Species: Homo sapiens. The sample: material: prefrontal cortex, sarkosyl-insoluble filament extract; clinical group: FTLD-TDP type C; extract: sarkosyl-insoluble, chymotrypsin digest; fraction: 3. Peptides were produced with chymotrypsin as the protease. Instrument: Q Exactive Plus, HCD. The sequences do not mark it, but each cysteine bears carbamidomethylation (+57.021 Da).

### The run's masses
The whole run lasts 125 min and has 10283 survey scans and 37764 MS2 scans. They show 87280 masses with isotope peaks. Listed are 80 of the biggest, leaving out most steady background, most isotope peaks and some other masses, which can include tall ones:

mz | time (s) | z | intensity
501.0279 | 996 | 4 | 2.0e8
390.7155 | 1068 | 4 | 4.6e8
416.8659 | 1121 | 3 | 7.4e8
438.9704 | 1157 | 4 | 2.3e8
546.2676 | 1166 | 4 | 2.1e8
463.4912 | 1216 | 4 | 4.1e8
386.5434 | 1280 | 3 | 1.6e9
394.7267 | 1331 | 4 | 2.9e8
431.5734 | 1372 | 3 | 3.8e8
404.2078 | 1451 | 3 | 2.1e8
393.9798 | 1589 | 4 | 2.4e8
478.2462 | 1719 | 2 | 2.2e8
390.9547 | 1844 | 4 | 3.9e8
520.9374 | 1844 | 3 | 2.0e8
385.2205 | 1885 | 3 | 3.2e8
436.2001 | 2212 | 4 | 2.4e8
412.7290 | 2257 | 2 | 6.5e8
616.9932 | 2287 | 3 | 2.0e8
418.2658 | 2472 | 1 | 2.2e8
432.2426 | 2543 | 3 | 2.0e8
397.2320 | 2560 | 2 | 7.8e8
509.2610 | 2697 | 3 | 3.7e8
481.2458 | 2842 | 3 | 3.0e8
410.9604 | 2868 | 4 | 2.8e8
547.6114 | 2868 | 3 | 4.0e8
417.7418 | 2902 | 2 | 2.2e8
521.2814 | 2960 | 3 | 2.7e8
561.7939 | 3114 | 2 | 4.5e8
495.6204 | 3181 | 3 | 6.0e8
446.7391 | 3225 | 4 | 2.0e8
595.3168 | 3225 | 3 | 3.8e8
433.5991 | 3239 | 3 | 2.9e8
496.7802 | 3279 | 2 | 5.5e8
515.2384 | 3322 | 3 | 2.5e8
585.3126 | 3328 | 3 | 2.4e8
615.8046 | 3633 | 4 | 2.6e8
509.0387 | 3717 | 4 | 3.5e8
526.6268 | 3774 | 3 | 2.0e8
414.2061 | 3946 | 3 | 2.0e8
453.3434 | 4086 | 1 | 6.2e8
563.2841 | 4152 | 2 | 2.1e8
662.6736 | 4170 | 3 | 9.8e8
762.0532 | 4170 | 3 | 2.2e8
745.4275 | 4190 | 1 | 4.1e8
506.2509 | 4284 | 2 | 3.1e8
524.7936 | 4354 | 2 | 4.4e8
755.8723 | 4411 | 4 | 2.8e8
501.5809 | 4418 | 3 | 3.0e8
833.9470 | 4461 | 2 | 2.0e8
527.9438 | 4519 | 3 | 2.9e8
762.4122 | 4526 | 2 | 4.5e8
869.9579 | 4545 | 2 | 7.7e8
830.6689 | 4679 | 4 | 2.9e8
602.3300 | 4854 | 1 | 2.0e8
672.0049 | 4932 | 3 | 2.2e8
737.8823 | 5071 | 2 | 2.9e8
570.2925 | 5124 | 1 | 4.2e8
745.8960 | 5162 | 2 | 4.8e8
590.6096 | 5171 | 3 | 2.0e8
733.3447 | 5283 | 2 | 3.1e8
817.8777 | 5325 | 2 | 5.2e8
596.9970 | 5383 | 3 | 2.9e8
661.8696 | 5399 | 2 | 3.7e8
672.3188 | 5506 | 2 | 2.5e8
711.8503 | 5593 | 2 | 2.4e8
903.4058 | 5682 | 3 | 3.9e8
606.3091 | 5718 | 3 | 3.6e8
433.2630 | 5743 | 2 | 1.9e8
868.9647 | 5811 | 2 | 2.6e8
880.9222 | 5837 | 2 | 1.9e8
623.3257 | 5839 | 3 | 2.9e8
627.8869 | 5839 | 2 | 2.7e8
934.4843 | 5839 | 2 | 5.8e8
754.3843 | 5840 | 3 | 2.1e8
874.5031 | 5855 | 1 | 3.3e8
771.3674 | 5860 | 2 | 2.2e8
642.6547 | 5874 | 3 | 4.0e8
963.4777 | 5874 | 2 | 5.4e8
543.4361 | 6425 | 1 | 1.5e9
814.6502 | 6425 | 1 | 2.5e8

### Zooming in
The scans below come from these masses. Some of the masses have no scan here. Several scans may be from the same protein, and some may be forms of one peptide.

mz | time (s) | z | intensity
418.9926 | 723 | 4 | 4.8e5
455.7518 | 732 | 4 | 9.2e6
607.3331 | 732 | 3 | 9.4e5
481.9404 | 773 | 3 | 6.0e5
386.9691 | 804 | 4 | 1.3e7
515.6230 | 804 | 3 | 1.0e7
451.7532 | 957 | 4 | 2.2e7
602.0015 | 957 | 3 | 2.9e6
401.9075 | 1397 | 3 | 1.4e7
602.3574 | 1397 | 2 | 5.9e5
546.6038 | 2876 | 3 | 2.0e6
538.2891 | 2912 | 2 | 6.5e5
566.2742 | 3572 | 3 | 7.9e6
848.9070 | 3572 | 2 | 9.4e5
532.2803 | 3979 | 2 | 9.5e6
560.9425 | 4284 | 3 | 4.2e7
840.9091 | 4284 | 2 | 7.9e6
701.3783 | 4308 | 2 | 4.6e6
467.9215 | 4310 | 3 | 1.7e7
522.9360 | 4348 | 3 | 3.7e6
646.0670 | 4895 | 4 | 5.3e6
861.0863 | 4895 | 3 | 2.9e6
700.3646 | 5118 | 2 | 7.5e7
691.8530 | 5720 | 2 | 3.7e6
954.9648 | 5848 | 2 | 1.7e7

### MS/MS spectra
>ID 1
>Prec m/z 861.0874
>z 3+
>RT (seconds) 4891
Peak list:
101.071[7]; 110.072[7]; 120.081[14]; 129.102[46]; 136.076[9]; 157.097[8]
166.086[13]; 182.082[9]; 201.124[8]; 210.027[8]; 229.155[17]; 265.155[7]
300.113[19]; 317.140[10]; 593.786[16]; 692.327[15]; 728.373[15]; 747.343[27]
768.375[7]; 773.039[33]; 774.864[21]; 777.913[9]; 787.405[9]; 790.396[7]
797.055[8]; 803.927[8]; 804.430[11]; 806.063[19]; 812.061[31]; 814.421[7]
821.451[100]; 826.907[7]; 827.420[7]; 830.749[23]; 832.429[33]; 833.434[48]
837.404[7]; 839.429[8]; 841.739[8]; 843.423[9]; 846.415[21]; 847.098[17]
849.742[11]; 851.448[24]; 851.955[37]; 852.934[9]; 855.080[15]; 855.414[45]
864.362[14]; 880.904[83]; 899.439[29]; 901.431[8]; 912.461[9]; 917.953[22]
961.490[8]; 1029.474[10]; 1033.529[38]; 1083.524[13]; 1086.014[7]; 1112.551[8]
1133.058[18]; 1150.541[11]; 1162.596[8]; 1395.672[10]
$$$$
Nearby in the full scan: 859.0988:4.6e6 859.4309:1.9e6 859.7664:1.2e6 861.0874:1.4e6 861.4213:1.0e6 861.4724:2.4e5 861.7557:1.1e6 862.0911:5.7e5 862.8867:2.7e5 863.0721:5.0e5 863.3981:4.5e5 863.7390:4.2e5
Fragment ions: immonium Q (101.071), immonium F (120.081), y1 (166.086), int(VT) (201.124), y2 (265.155), b2-17 (300.113), b2 (317.140), b10^2 (593.786), b6 (747.343), b13^2 (774.864), y7-17 (804.430), y7 (821.451), prec-18^3 (855.080), prec-17^3 (855.414), b15^2 (880.904), y16^2 (917.953), b18-17^2 (1029.474), y9 (1033.529), y19^2 (1083.524), b19-17^2 (1086.014), y20^2 (1133.058), b20-17^2 (1150.541)
Putative peptide: CRVTTEDPARSFQPDTGRIEVF - 90%
Source protein: Pyruvate carboxylase, mitochondrial (PC, P11498)

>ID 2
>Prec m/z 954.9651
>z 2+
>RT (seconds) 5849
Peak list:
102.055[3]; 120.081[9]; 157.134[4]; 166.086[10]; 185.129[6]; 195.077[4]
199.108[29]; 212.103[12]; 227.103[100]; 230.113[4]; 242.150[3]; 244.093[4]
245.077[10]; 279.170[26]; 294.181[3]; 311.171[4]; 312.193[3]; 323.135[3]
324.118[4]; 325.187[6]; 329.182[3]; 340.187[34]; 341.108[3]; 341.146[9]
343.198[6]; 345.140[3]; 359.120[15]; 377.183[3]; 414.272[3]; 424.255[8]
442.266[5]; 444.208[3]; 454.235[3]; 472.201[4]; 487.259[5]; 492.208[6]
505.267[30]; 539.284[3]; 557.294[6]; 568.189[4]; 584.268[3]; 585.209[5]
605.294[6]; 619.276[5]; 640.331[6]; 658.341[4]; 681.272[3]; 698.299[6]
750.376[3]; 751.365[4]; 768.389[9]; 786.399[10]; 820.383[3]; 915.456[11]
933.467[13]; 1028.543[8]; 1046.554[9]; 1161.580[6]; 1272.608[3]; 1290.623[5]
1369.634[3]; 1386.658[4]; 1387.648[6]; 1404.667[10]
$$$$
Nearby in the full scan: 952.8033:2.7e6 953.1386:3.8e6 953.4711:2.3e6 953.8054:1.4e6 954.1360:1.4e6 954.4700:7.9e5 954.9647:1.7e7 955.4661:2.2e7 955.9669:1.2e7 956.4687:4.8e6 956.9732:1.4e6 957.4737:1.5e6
Fragment ions: immonium E (102.055), immonium F (120.081), a2 (157.134), y1 (166.086), b2 (185.129), int(PE-28) (199.108), int(NP) (212.103), int(PE) (227.103), int(TQ) (230.113), b3 (242.150), int(EN) (244.093), int(DE) (245.077), y2 (279.170), int(ENP-18) (323.135), b4-18 (325.187), int(AGTV) (329.182), int(PEL) (340.187), int(DEN-18) (341.108), int(ENP) (341.146), b4 (343.198), int(DTQ) (345.140), int(DEN) (359.120), int(TQF) (377.183), a5 (414.272), b5-18 (424.255), b5 (442.266), int(VDTQ) (444.208), int(IDEN) (472.201), y4-18 (487.259), int(DTQF) (492.208), y4 (505.267), b6-18 (539.284), b6 (557.294), b7-18 (640.331), b7 (658.341), b8-18 (768.389), b8 (786.399), b9-18 (915.456), b9 (933.467), b10-18 (1028.543), b10 (1046.554), b11 (1161.580), b12-18 (1272.608), b12 (1290.623), b13-18 (1386.658), b13-17 (1387.648), b13 (1404.667)
Putative peptide: LAGTVDTQFIDENPELF - 99%
Source protein: Pyruvate carboxylase, mitochondrial (PC, P11498)

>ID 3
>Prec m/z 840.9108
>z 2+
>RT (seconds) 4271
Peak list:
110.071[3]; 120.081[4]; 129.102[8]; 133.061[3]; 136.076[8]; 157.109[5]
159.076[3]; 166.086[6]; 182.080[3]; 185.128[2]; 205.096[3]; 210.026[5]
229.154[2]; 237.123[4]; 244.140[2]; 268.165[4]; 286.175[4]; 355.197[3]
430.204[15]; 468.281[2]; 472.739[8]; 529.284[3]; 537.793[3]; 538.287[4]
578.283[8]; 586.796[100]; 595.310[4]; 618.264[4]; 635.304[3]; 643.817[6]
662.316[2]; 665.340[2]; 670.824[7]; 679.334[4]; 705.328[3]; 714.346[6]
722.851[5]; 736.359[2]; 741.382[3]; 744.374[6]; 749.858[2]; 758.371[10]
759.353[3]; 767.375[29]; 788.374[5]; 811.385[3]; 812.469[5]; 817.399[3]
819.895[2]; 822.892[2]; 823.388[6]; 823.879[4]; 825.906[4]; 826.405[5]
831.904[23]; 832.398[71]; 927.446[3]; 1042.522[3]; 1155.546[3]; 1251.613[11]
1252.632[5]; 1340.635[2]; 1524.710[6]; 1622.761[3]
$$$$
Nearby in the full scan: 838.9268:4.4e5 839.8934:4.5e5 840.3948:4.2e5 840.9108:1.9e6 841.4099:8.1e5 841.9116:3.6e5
Fragment ions: immonium F (120.081), int(AS) (159.076), y1 (166.086), y2 (237.123), b2 (244.140), b4 (430.204), b9^2 (472.739), b10^2 (529.284), b11-17^2 (578.283), b11^2 (586.796), b6 (618.264), b12-17^2 (635.304), b12^2 (643.817), b13-17^2 (670.824), b13^2 (679.334), b14^2 (722.851), b15-17^2 (749.858), b15^2 (758.371), b8 (788.374), prec-18^2 (831.904), prec-17^2 (832.398), b9-17 (927.446), b11-17 (1155.546), y12 (1251.613), b13-17 (1340.635), y15 (1524.710)
Putative peptide: RSGEGMGIRLDNASAF - 99%
Source protein: Pyruvate carboxylase, mitochondrial (PC, P11498)

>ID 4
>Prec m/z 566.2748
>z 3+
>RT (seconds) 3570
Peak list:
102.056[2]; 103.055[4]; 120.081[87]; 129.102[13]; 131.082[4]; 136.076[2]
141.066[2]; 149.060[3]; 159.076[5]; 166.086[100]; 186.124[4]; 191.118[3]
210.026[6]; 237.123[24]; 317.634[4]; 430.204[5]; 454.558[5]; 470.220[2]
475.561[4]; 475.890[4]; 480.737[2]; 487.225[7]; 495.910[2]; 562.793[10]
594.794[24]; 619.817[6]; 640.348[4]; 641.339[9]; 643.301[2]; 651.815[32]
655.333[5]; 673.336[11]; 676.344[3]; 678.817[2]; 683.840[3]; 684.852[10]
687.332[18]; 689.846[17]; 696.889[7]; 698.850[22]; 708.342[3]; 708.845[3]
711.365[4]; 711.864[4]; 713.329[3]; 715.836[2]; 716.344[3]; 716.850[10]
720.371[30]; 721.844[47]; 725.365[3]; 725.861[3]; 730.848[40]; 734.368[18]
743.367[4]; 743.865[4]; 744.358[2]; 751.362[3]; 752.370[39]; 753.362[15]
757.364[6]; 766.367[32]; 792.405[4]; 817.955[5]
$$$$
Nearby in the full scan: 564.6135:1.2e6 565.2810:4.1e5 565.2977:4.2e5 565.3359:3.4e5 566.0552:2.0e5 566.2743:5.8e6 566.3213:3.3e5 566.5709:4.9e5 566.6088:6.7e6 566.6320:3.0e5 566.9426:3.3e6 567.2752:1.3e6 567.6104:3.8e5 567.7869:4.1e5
Against scan 3, this peptide measures about 16.00 Da heavier. Shared peaks include scan 3's b4, y1 and y2. Shifted by that mass, divided by the ion's charge: that scan's b9^2 to 480.737, b11^2 to 594.794, b12^2 to 651.815, b13^2 to 687.332, b14^2 to 730.848.
Fragment ions: immonium E (102.056), immonium F (120.081), int(AS-28) (131.082), int(AS-18) (141.066), int(AS) (159.076), y1 (166.086), y2 (237.123), b6^2 (317.634), b4 (430.204), b9^2 (480.737), b5 (487.225), b11^2 (594.794), b12-17^2 (643.301), b12^2 (651.815), b13-17^2 (678.817), b13^2 (687.332), b14-18^2 (721.844), b14^2 (730.848), b15-18^2 (757.364), b15^2 (766.367)
Putative peptide: RSGEGM(+15.99)GIRLDNASAF - 99%
Source protein: Pyruvate carboxylase, mitochondrial (PC, P11498)

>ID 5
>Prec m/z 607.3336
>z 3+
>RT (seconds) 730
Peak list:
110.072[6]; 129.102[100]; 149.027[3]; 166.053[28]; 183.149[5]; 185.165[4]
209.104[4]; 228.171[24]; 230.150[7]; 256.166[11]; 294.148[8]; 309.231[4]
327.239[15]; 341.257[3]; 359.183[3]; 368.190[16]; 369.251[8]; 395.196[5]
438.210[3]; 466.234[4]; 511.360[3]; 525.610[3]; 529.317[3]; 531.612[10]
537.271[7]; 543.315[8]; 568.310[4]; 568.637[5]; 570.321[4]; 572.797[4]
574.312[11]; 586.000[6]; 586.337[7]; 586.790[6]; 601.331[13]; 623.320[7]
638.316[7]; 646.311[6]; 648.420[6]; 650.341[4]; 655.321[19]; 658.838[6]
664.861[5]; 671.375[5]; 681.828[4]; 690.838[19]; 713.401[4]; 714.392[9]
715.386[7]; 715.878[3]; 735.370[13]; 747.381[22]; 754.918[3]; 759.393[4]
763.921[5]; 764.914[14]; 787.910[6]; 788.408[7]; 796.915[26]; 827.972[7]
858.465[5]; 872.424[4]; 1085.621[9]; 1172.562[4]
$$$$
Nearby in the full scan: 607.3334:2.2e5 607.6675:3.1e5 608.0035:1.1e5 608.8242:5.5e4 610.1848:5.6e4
Fragment ions: immonium H (110.072), y1 (166.053), int(AH) (209.104), b2 (228.171), y2-64 (230.150), y2 (294.148), b3-18 (309.231), b3 (327.239), int(KVI) (341.257), y7-18^2 (359.183), y7^2 (368.190), y3 (395.196), int(HGKD) (438.210), y4 (466.234), b5 (511.360), y15^3 (531.612), y5 (537.271), b10^2 (543.315), int(PTAATK) (570.321), y16^3 (574.312), prec-64^3 (586.000), prec-64^3 13C (586.337), y11^2 (586.790), prec-18^3 (601.331), y12-64^2 (623.320), y6 (638.316), y12-18^2 (646.311), b6 (648.420), y12^2 (655.321), y13-64^2 (658.838), y7-64 (671.375), y13-18^2 (681.828), y13^2 (690.838), b14^2 (713.401), y14-64^2 (715.386), y7 (735.370), y14^2 (747.381), b15-18^2 (754.918), b15^2 (763.921), y15-64^2 (764.914), y15-18^2 (787.910), y15-17^2 (788.408), y15^2 (796.915), b16^2 (827.972), y8 (872.424), b10 (1085.621), y11 (1172.562)
Putative peptide: VKVIAHGKDHPTAATKM(+15.99) - 99%
Source protein: Pyruvate carboxylase, mitochondrial (PC, P11498)

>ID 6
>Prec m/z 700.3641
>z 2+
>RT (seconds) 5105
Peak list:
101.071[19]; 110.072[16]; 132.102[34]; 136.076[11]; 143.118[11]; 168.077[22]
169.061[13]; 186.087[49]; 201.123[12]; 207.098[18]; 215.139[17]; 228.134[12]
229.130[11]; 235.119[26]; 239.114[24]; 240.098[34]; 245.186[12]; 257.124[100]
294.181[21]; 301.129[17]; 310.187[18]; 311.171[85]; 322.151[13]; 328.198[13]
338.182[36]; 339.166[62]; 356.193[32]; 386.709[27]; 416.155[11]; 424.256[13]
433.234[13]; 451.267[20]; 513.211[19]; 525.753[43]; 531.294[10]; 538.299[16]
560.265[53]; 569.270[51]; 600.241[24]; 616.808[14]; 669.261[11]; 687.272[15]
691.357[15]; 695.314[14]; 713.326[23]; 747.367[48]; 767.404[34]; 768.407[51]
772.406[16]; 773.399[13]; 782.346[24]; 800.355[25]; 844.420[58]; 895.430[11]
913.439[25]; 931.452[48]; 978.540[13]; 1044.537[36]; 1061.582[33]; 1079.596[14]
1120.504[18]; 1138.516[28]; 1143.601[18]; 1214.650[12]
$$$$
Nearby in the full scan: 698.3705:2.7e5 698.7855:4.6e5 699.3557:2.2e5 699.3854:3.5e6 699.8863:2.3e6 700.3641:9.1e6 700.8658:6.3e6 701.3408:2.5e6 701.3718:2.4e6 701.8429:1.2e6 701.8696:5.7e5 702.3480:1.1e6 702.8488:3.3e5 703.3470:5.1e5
Fragment ions: a1 (101.071), immonium H (110.072), y1 (132.102), immonium Y (136.076), b2-18 (168.077), b2-17 (169.061), b2 (186.087), int(IS) (201.123), int(GAV) (228.134), a3 (229.130), int(PH) (235.119), b3-18 (239.114), b3-17 (240.098), y2 (245.186), b3 (257.124), int(HY) (301.129), int(SPH) (322.151), a4 (328.198), b4-18 (338.182), b4-17 (339.166), b4 (356.193), b8-18^2 (386.709), int(HYD) (416.155), b5-18 (451.267), int(PHYD) (513.211), b10-18^2 (525.753), b6-18 (538.299), b11-18^2 (569.270), int(PHYDS) (600.241), prec-18^2 (691.357), int(PHYDSL) (713.326), y6 (747.367), b8-18 (772.406), b8-17 (773.399), y7 (844.420), y8-18 (913.439), y8 (931.452), y9 (1044.537), b11-17 (1138.516), y10 (1143.601), y11 (1214.650)
Putative peptide: QGAVISPHYDSLL - 99%
Source protein: Pyruvate carboxylase, mitochondrial (PC, P11498)

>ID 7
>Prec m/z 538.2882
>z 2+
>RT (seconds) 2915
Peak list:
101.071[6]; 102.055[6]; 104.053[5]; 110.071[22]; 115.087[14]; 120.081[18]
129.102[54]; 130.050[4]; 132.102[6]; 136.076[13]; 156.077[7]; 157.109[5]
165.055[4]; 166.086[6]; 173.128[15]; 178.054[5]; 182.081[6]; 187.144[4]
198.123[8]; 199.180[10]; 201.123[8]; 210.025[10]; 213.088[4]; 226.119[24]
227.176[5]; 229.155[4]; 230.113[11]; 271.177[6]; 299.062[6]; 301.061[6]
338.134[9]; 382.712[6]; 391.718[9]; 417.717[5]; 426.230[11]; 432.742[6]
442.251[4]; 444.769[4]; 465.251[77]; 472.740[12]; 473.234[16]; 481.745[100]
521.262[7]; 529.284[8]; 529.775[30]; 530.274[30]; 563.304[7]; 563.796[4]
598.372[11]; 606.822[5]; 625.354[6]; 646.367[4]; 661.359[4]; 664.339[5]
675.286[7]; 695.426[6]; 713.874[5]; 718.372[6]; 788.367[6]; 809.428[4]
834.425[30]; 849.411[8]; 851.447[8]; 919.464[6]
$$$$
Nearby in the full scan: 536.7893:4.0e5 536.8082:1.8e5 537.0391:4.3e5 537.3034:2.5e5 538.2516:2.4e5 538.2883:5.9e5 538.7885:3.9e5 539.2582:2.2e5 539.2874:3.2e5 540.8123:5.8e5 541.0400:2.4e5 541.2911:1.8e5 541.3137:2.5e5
Relative to scan 3, the neutral mass is about 605.25 Da lighter. The peaks in common include that scan's b8 and b9^2. Moved by the same mass: scan 3's y12 to 646.367 (y6 here), y15 to 919.464 (y9 here).
Fragment ions: immonium E (102.055), immonium M (104.053), y1 (132.102), y2-17 (271.177), b9^2 (472.740), prec-18^2 (529.284), prec-17^2 (529.775), prec-17^2 13C (530.274), y6 (646.367), b7 (675.286), b8 (788.367), y9 (919.464)
Putative peptide: RSGEGMGIRL - 90%
Source protein: Pyruvate carboxylase, mitochondrial (PC, P11498)

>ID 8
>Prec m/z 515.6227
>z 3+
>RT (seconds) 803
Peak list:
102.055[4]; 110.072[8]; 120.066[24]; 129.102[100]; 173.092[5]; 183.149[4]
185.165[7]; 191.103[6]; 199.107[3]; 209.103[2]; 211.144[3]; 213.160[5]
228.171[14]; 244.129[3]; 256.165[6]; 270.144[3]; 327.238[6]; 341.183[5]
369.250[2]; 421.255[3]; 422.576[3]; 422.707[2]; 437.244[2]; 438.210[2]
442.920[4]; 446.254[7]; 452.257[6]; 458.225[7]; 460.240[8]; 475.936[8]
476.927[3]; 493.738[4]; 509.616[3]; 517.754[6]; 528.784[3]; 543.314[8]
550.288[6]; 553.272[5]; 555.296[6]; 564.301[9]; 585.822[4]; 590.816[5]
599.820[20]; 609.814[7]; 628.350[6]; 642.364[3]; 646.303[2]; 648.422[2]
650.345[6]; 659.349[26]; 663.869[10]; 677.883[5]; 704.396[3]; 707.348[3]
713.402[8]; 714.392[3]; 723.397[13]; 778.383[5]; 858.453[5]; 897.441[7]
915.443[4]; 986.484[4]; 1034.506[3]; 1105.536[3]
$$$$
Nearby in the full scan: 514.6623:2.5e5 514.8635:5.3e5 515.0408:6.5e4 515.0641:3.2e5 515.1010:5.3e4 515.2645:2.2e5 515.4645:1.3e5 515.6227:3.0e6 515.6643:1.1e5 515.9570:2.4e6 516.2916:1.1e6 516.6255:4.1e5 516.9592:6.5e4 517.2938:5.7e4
Compared with scan 5, this peptide measures about 275.13 Da lighter. Shared peaks include that scan's b2, b3, b6, b10^2 and b14^2. Shifted by that mass, divided by the ion's charge: scan 5's y3 to 120.066 (y1 here), y4 to 191.103 (y2 here), y7 to 460.240 (y5 here), y11 to 897.441 (y9 here), y12^2 to 517.754 (y10^2 here).
Fragment ions: y1-18 (102.055), immonium H (110.072), y1 (120.066), y2-18 (173.092), int(VI-28) (185.165), y2 (191.103), int(PT) (199.107), int(AH) (209.103), b2-17 (211.144), int(VI) (213.160), b2 (228.171), y3-18 (244.129), int(PTA) (270.144), b3 (327.238), int(PTAA) (341.183), int(VIAH) (421.255), int(HGKD) (438.210), y5 (460.240), prec-18^3 (509.616), y10^2 (517.754), b10^2 (543.314), y11^2 (553.272), y12^2 (609.814), b12^2 (642.364), b6 (648.422), y13-18^2 (650.345), y13^2 (659.349), b13^2 (677.883), b14-18^2 (704.396), b14^2 (713.402), y14-18^2 (714.392), y14^2 (723.397), y9 (897.441), y10 (1034.506), y11 (1105.536)
Putative peptide: VKVIAHGKDHPTAAT - 99%
Source protein: Pyruvate carboxylase, mitochondrial (PC, P11498)

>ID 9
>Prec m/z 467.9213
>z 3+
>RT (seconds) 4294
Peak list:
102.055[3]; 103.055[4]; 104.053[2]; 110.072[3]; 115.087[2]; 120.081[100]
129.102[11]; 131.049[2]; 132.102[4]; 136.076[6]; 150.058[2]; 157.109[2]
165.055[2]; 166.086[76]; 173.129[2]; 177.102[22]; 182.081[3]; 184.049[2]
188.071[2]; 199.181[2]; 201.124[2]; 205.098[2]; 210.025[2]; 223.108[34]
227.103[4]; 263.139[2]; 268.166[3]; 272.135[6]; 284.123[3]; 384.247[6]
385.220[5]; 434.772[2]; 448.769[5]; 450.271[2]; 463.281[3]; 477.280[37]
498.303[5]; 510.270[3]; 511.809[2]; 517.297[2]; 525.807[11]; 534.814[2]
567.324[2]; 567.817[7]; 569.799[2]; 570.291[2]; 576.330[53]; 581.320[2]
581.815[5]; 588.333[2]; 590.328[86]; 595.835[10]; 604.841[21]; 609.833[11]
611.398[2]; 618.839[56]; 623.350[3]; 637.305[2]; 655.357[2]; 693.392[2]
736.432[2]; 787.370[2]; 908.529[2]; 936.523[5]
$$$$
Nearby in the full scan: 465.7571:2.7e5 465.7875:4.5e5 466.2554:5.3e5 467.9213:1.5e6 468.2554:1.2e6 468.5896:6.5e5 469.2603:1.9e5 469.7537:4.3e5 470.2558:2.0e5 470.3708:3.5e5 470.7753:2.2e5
Fragment ions: immonium E (102.055), immonium F (120.081), y1 (166.086), y2-18 (205.098), y2 (223.108), int(PE) (227.103), b2 (272.135), int(EGP) (284.123), b6^2 (384.247), b3 (385.220), b7^2 (448.769), b8^2 (477.280), b4 (498.303), b9-17^2 (517.297), b9^2 (525.807), b10-18^2 (581.320), b10-17^2 (581.815), b10^2 (590.328), b11-18^2 (609.833), b11^2 (618.839), b8-17 (936.523)
Putative peptide: RDILLREGPEGF - 99%
Source protein: Pyruvate carboxylase, mitochondrial (PC, P11498)

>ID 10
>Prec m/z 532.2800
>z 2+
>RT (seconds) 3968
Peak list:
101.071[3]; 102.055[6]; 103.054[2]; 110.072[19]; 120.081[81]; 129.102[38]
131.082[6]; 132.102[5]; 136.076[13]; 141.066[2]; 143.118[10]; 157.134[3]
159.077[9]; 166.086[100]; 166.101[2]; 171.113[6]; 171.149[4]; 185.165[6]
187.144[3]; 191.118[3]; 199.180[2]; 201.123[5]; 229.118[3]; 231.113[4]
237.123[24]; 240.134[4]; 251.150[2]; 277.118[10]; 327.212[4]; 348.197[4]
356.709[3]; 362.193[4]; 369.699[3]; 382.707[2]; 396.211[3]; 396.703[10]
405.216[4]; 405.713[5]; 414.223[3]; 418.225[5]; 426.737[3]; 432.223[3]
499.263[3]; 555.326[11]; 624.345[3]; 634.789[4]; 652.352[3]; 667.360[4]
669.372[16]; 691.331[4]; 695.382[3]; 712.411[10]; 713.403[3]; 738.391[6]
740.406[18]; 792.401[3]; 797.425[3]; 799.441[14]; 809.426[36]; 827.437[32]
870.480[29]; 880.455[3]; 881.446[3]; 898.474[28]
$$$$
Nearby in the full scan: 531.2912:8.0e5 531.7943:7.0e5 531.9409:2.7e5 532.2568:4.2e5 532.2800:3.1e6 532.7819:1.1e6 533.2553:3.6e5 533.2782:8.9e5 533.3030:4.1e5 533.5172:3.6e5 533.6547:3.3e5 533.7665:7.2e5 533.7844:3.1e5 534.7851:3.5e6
Against scan 3, the neutral mass is about 617.26 Da lighter. The peaks in common include scan 3's y1 and y2. Moved by the same mass, divided by the ion's charge: scan 3's b8 to 171.113 (b2 here), b14^2 to 414.223 (b8^2 here).
Fragment ions: immonium F (120.081), int(AS-28) (131.082), int(AS-18) (141.066), a2 (143.118), int(AS) (159.077), y1 (166.086), b2 (171.113), int(LD-28) (201.123), int(LD) (229.118), y2 (237.123), b3 (327.212), b7-17^2 (362.193), b8-18^2 (405.216), b8-17^2 (405.713), b8^2 (414.223), int(RLDN) (499.263), b5 (555.326), b6 (669.372), a7 (712.411), b7 (740.406), a8 (799.441), b8-18 (809.426), b8 (827.437), a9 (870.480), b9-17 (881.446), b9 (898.474)
Putative peptide: GIRLDNASAF - 99%
Source protein: Pyruvate carboxylase, mitochondrial (PC, P11498)

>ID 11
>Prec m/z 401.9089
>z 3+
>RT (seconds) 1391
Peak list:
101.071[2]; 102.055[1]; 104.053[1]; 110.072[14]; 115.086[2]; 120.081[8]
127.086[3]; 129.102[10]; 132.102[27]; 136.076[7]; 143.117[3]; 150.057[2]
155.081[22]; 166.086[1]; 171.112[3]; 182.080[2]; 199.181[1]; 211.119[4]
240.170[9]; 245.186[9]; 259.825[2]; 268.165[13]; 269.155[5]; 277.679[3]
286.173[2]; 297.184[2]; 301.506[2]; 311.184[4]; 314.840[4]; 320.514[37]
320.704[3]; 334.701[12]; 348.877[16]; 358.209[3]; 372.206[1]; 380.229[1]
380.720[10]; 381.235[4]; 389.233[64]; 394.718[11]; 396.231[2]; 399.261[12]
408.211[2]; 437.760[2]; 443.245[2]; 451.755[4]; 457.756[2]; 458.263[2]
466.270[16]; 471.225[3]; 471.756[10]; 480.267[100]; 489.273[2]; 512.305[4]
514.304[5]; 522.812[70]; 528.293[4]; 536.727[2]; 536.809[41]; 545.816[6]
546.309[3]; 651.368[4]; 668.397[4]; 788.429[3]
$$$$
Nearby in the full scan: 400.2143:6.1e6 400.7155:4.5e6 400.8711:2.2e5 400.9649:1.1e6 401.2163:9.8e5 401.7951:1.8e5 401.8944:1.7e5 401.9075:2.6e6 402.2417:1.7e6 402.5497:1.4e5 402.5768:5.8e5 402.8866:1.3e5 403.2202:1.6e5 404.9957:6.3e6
Fragment ions: immonium H (110.072), int(PG-28) (127.086), y1 (132.102), int(AV-28) (143.117), int(PG) (155.081), int(AV) (171.112), b2-17 (211.119), y2 (245.186), int(PGL) (268.165), b5^2 (277.679), b6^2 (334.701), b7-17^2 (394.718), prec-17^3 (396.231), y4 (399.261), int(RNH) (408.211), b8-17^2 (443.245), b8^2 (451.755), b9-17^2 (471.756), b9^2 (480.267), b10-17^2 (528.293), b10^2 (536.809), b6-17 (651.368), b6 (668.397), b7-17 (788.429)
Putative peptide: ARAVRNHPGLL - 99%
Source protein: Pyruvate carboxylase, mitochondrial (PC, P11498)

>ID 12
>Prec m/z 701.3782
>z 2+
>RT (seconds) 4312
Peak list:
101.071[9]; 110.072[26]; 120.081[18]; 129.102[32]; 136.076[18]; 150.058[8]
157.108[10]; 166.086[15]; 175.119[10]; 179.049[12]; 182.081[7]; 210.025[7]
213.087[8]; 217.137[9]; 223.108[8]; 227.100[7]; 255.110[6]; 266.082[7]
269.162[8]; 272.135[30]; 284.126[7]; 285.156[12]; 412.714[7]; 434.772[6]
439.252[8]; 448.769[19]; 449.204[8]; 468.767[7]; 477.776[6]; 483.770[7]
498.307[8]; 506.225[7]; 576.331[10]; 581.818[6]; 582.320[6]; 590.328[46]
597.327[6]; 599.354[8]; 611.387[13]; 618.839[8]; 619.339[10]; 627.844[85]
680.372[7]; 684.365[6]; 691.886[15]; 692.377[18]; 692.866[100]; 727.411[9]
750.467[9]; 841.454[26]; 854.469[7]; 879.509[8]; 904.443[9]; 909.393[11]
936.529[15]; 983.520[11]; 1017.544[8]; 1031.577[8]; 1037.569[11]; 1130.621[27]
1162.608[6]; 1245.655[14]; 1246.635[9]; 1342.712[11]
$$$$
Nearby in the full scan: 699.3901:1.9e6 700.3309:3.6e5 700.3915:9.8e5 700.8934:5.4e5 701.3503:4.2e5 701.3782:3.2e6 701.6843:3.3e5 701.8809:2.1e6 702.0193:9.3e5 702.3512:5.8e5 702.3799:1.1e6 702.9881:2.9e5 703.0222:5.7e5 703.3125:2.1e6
The same neutral mass as scan 9, in a different charge state and at about the same time. Shared peaks include that scan's b2, b4, b7^2, b10^2, b11^2, y1 and y2.
Fragment ions: immonium F (120.081), y1 (166.086), y2 (223.108), b2-17 (255.110), b2 (272.135), int(EGP) (284.126), b7^2 (448.769), y4 (449.204), b8-17^2 (468.767), b4 (498.307), y5 (506.225), b10-17^2 (581.818), b10-17^2 13C (582.320), b10^2 (590.328), b5 (611.387), b11^2 (618.839), b11^2 13C (619.339), prec-18^2 (692.377), prec-17^2 (692.866), b6-17 (750.467), b7-17 (879.509), b8-17 (936.529), y9 (1017.544), y10 (1130.621), y11 (1245.655)
Putative peptide: RDILLREGPEGF - 99%
Source protein: Pyruvate carboxylase, mitochondrial (PC, P11498)

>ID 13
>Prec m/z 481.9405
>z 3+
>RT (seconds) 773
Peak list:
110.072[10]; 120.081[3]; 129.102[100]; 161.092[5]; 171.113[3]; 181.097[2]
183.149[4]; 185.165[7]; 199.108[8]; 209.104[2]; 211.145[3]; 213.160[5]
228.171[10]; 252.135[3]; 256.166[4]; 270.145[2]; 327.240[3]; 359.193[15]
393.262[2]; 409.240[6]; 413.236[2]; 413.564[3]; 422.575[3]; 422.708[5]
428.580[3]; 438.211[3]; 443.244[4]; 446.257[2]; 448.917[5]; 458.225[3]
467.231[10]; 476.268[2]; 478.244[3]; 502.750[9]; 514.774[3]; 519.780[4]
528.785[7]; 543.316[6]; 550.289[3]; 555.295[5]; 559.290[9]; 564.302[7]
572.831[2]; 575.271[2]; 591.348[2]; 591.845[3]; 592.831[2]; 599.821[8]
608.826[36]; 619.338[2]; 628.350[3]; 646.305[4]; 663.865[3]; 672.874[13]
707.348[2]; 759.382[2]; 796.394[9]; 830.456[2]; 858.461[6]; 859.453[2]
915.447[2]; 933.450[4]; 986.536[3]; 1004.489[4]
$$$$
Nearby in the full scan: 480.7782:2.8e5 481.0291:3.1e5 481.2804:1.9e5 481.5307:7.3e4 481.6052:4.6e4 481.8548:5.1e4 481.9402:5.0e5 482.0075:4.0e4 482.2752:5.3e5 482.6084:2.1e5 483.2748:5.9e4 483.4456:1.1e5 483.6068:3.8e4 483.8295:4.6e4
Relative to scan 8, this peptide measures about 101.05 Da lighter. The peaks in common include that scan's b2, b3 and b10^2. Moved by the same mass, divided by the ion's charge: that scan's b12^2 to 591.845 (b11^2 here), y5 to 359.193 (y4 here), y9 to 796.394 (y8 here), y10 to 933.450 (y9 here), y10^2 to 467.231 (y9^2 here).
Fragment ions: immonium H (110.072), y2 (161.092), int(PT-28) (171.113), int(PT-18) (181.097), int(VI-28) (185.165), int(PT) (199.108), int(AH) (209.104), b2-17 (211.145), int(VI) (213.160), b2 (228.171), int(PTA-18) (252.135), int(PTA) (270.145), b3 (327.240), y4 (359.193), int(HGKD) (438.211), y13^3 (448.917), y9-18^2 (458.225), y9^2 (467.231), prec-17^3 (476.268), y5-18 (478.244), y10^2 (502.750), b10^2 (543.316), y11-18^2 (550.289), y11^2 (559.290), b11^2 (591.845), y12-18^2 (599.821), y12^2 (608.826), y13-18^2 (663.865), y13^2 (672.874), y8 (796.394), y9-18 (915.447), y9 (933.450), y10 (1004.489)
Putative peptide: VKVIAHGKDHPTAA - 99%
Source protein: Pyruvate carboxylase, mitochondrial (PC, P11498)

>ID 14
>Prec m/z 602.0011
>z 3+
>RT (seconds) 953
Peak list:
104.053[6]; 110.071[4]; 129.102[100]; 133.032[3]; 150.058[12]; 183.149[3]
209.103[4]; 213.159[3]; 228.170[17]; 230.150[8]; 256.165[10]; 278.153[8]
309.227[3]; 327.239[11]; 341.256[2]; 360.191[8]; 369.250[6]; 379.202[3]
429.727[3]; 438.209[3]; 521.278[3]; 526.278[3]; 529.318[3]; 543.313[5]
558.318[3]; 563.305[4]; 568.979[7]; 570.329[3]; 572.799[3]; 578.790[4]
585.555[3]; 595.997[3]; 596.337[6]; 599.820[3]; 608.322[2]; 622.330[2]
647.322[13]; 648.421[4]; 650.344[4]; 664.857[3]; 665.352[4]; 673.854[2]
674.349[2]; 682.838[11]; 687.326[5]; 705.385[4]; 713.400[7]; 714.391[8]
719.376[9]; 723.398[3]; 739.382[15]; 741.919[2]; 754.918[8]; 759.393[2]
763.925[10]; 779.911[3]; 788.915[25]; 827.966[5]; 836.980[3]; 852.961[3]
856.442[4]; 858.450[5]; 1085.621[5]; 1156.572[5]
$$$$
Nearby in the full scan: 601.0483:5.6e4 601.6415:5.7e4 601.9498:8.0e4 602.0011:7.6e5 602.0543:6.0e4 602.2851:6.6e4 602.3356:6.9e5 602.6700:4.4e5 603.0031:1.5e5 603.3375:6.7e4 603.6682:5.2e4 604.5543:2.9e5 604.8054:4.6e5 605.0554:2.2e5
Relative to scan 5, the neutral mass is about 16.00 Da lighter. Recurring here: scan 5's b2, b3, b6, b10, b10^2, b14^2, b15^2 and b16^2. Moved by the same mass: scan 5's y1 to 150.058, y2 to 278.153, y3 to 379.202, y5 to 521.278, y7 to 719.376.
Fragment ions: immonium M (104.053), immonium H (110.071), y1 (150.058), int(AH) (209.103), int(VI) (213.159), b2 (228.170), int(TK) (230.150), y2 (278.153), b3-18 (309.227), b3 (327.239), int(KVI) (341.256), y7^2 (360.191), y3 (379.202), int(HGKD) (438.209), y5 (521.278), y15^3 (526.278), b10^2 (543.313), y16^3 (568.979), y11^2 (578.790), prec-18^3 (595.997), y12^2 (647.322), b6 (648.421), y13^2 (682.838), b14^2 (713.400), y7 (719.376), y14^2 (739.382), b15-18^2 (754.918), b15^2 (763.925), y15-18^2 (779.911), y15^2 (788.915), b16^2 (827.966), y16^2 (852.961), y8 (856.442), b10 (1085.621), y11 (1156.572)
Putative peptide: VKVIAHGKDHPTAATKM - 99%
Source protein: Pyruvate carboxylase, mitochondrial (PC, P11498)

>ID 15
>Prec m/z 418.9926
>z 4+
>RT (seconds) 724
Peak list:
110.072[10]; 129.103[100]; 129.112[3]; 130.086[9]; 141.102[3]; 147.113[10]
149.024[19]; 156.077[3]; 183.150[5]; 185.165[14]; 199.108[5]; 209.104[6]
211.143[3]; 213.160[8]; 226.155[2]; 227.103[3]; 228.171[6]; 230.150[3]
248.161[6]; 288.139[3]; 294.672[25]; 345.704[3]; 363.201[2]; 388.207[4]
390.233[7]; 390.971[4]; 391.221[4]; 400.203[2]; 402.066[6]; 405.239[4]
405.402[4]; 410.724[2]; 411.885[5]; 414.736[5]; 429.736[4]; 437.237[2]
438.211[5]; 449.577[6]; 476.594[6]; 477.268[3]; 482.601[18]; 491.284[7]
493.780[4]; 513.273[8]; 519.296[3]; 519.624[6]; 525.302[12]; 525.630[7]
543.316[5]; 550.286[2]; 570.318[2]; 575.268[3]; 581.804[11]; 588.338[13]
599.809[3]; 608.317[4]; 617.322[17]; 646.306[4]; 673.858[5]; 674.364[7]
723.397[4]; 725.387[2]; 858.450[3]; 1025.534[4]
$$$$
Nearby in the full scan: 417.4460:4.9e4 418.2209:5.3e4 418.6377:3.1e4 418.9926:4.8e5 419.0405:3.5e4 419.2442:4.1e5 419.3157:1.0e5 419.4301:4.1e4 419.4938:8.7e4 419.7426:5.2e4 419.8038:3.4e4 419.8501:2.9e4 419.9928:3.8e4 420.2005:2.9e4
Relative to scan 8, the neutral mass is about 128.10 Da heavier. Shared peaks include scan 8's b2 and b10^2. Shifted by that mass, divided by the ion's charge: scan 8's y1 to 248.161 (y2 here), y5 to 588.338 (y6 here), y9 to 1025.534 (y10 here), y10^2 to 581.804 (y11^2 here), y11^2 to 617.322 (y12^2 here).
Fragment ions: immonium H (110.072), y1-18 (129.103), y1-17 (130.086), y1 (147.113), int(VI-28) (185.165), int(PT) (199.108), int(AH) (209.104), b2-17 (211.143), int(VI) (213.160), b2 (228.171), y2-18 (230.150), y2 (248.161), y6^2 (294.672), y7^2 (363.201), y11^3 (388.207), y4 (390.233), y12^3 (411.885), prec-17^4 (414.736), int(HGKD) (438.211), y13^3 (449.577), y14^3 (482.601), y5 (491.284), y10^2 (513.273), y15^3 (525.302), b10^2 (543.316), y11^2 (581.804), y6 (588.338), y12-18^2 (608.317), y12^2 (617.322), y13^2 (673.858), y13^2 13C (674.364), y14^2 (723.397), y7 (725.387), y10 (1025.534)
Putative peptide: VKVIAHGKDHPTAATK - 99%
Source protein: Pyruvate carboxylase, mitochondrial (PC, P11498)

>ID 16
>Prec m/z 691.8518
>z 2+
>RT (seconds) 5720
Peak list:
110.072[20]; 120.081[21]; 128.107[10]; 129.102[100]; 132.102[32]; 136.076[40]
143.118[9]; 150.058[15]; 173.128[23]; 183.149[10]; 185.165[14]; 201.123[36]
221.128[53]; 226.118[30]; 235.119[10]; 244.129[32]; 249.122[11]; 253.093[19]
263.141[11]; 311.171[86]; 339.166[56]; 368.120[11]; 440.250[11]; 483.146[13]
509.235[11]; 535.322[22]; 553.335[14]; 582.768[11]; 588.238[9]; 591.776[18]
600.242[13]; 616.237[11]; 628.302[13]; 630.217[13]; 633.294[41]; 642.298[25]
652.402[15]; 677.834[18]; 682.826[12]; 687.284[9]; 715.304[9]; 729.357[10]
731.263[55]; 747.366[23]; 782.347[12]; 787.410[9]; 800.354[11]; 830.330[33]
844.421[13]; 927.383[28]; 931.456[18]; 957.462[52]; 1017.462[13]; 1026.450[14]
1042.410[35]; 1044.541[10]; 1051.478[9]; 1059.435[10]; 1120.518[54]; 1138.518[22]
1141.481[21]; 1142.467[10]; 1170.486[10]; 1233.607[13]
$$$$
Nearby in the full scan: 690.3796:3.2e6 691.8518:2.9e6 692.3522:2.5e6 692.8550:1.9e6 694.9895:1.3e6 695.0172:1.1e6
Compared with scan 6, the neutral mass is about 17.02 Da lighter. Shared peaks include scan 6's y1, y6, y7, y8 and y9. Shifted by that mass: scan 6's b4 to 339.166.
Fragment ions: immonium H (110.072), y1 (132.102), immonium Y (136.076), a4 (311.171), b4 (339.166), int(PHYDS) (600.242), y6-18 (729.357), y6 (747.366), y7 (844.421), y8 (931.456), y9 (1044.541), b10 (1051.478), b11-18 (1120.518), b11 (1138.518)
Putative peptide: (-17.03)-QGAVISPHYDSLL - 99%
Source protein: Pyruvate carboxylase, mitochondrial (PC, P11498)

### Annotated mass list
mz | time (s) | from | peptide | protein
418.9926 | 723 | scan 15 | VKVIAHGKDHPTAATK | PC
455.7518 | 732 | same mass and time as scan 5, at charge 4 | VKVIAHGKDHPTAATKM(+15.99) | PC
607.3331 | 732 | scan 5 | VKVIAHGKDHPTAATKM(+15.99) | PC
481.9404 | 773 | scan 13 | VKVIAHGKDHPTAA | PC
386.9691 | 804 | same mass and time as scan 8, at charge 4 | VKVIAHGKDHPTAAT | PC
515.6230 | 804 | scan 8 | VKVIAHGKDHPTAAT | PC
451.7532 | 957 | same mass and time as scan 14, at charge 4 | VKVIAHGKDHPTAATKM | PC
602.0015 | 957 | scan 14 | VKVIAHGKDHPTAATKM | PC
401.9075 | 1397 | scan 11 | ARAVRNHPGLL | PC
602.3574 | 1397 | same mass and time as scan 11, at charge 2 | ARAVRNHPGLL | PC
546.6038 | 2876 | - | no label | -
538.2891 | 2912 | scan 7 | RSGEGMGIRL | PC
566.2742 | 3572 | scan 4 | RSGEGM(+15.99)GIRLDNASAF | PC
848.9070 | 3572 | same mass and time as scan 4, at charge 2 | RSGEGM(+15.99)GIRLDNASAF | PC
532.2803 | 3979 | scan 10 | GIRLDNASAF | PC
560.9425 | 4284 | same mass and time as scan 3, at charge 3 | RSGEGMGIRLDNASAF | PC
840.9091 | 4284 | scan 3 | RSGEGMGIRLDNASAF | PC
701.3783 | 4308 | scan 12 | RDILLREGPEGF | PC
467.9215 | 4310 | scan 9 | RDILLREGPEGF | PC
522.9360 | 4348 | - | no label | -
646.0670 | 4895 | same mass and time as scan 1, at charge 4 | CRVTTEDPARSFQPDTGRIEVF | PC
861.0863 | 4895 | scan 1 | CRVTTEDPARSFQPDTGRIEVF | PC
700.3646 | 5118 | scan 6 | QGAVISPHYDSLL | PC
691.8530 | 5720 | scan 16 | (-17.03)-QGAVISPHYDSLL | PC
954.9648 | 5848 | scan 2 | LAGTVDTQFIDENPELF | PC

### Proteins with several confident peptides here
- Scans 1, 2, 3, 4, 5, 6, 7, 8, 9, 10, 11, 12, 13, 14, 15 and 16: 12 peptides of Pyruvate carboxylase, mitochondrial (PC, P11498). These scans cover residues 376-443, 472-488 and 542-564 of its 1178 residues.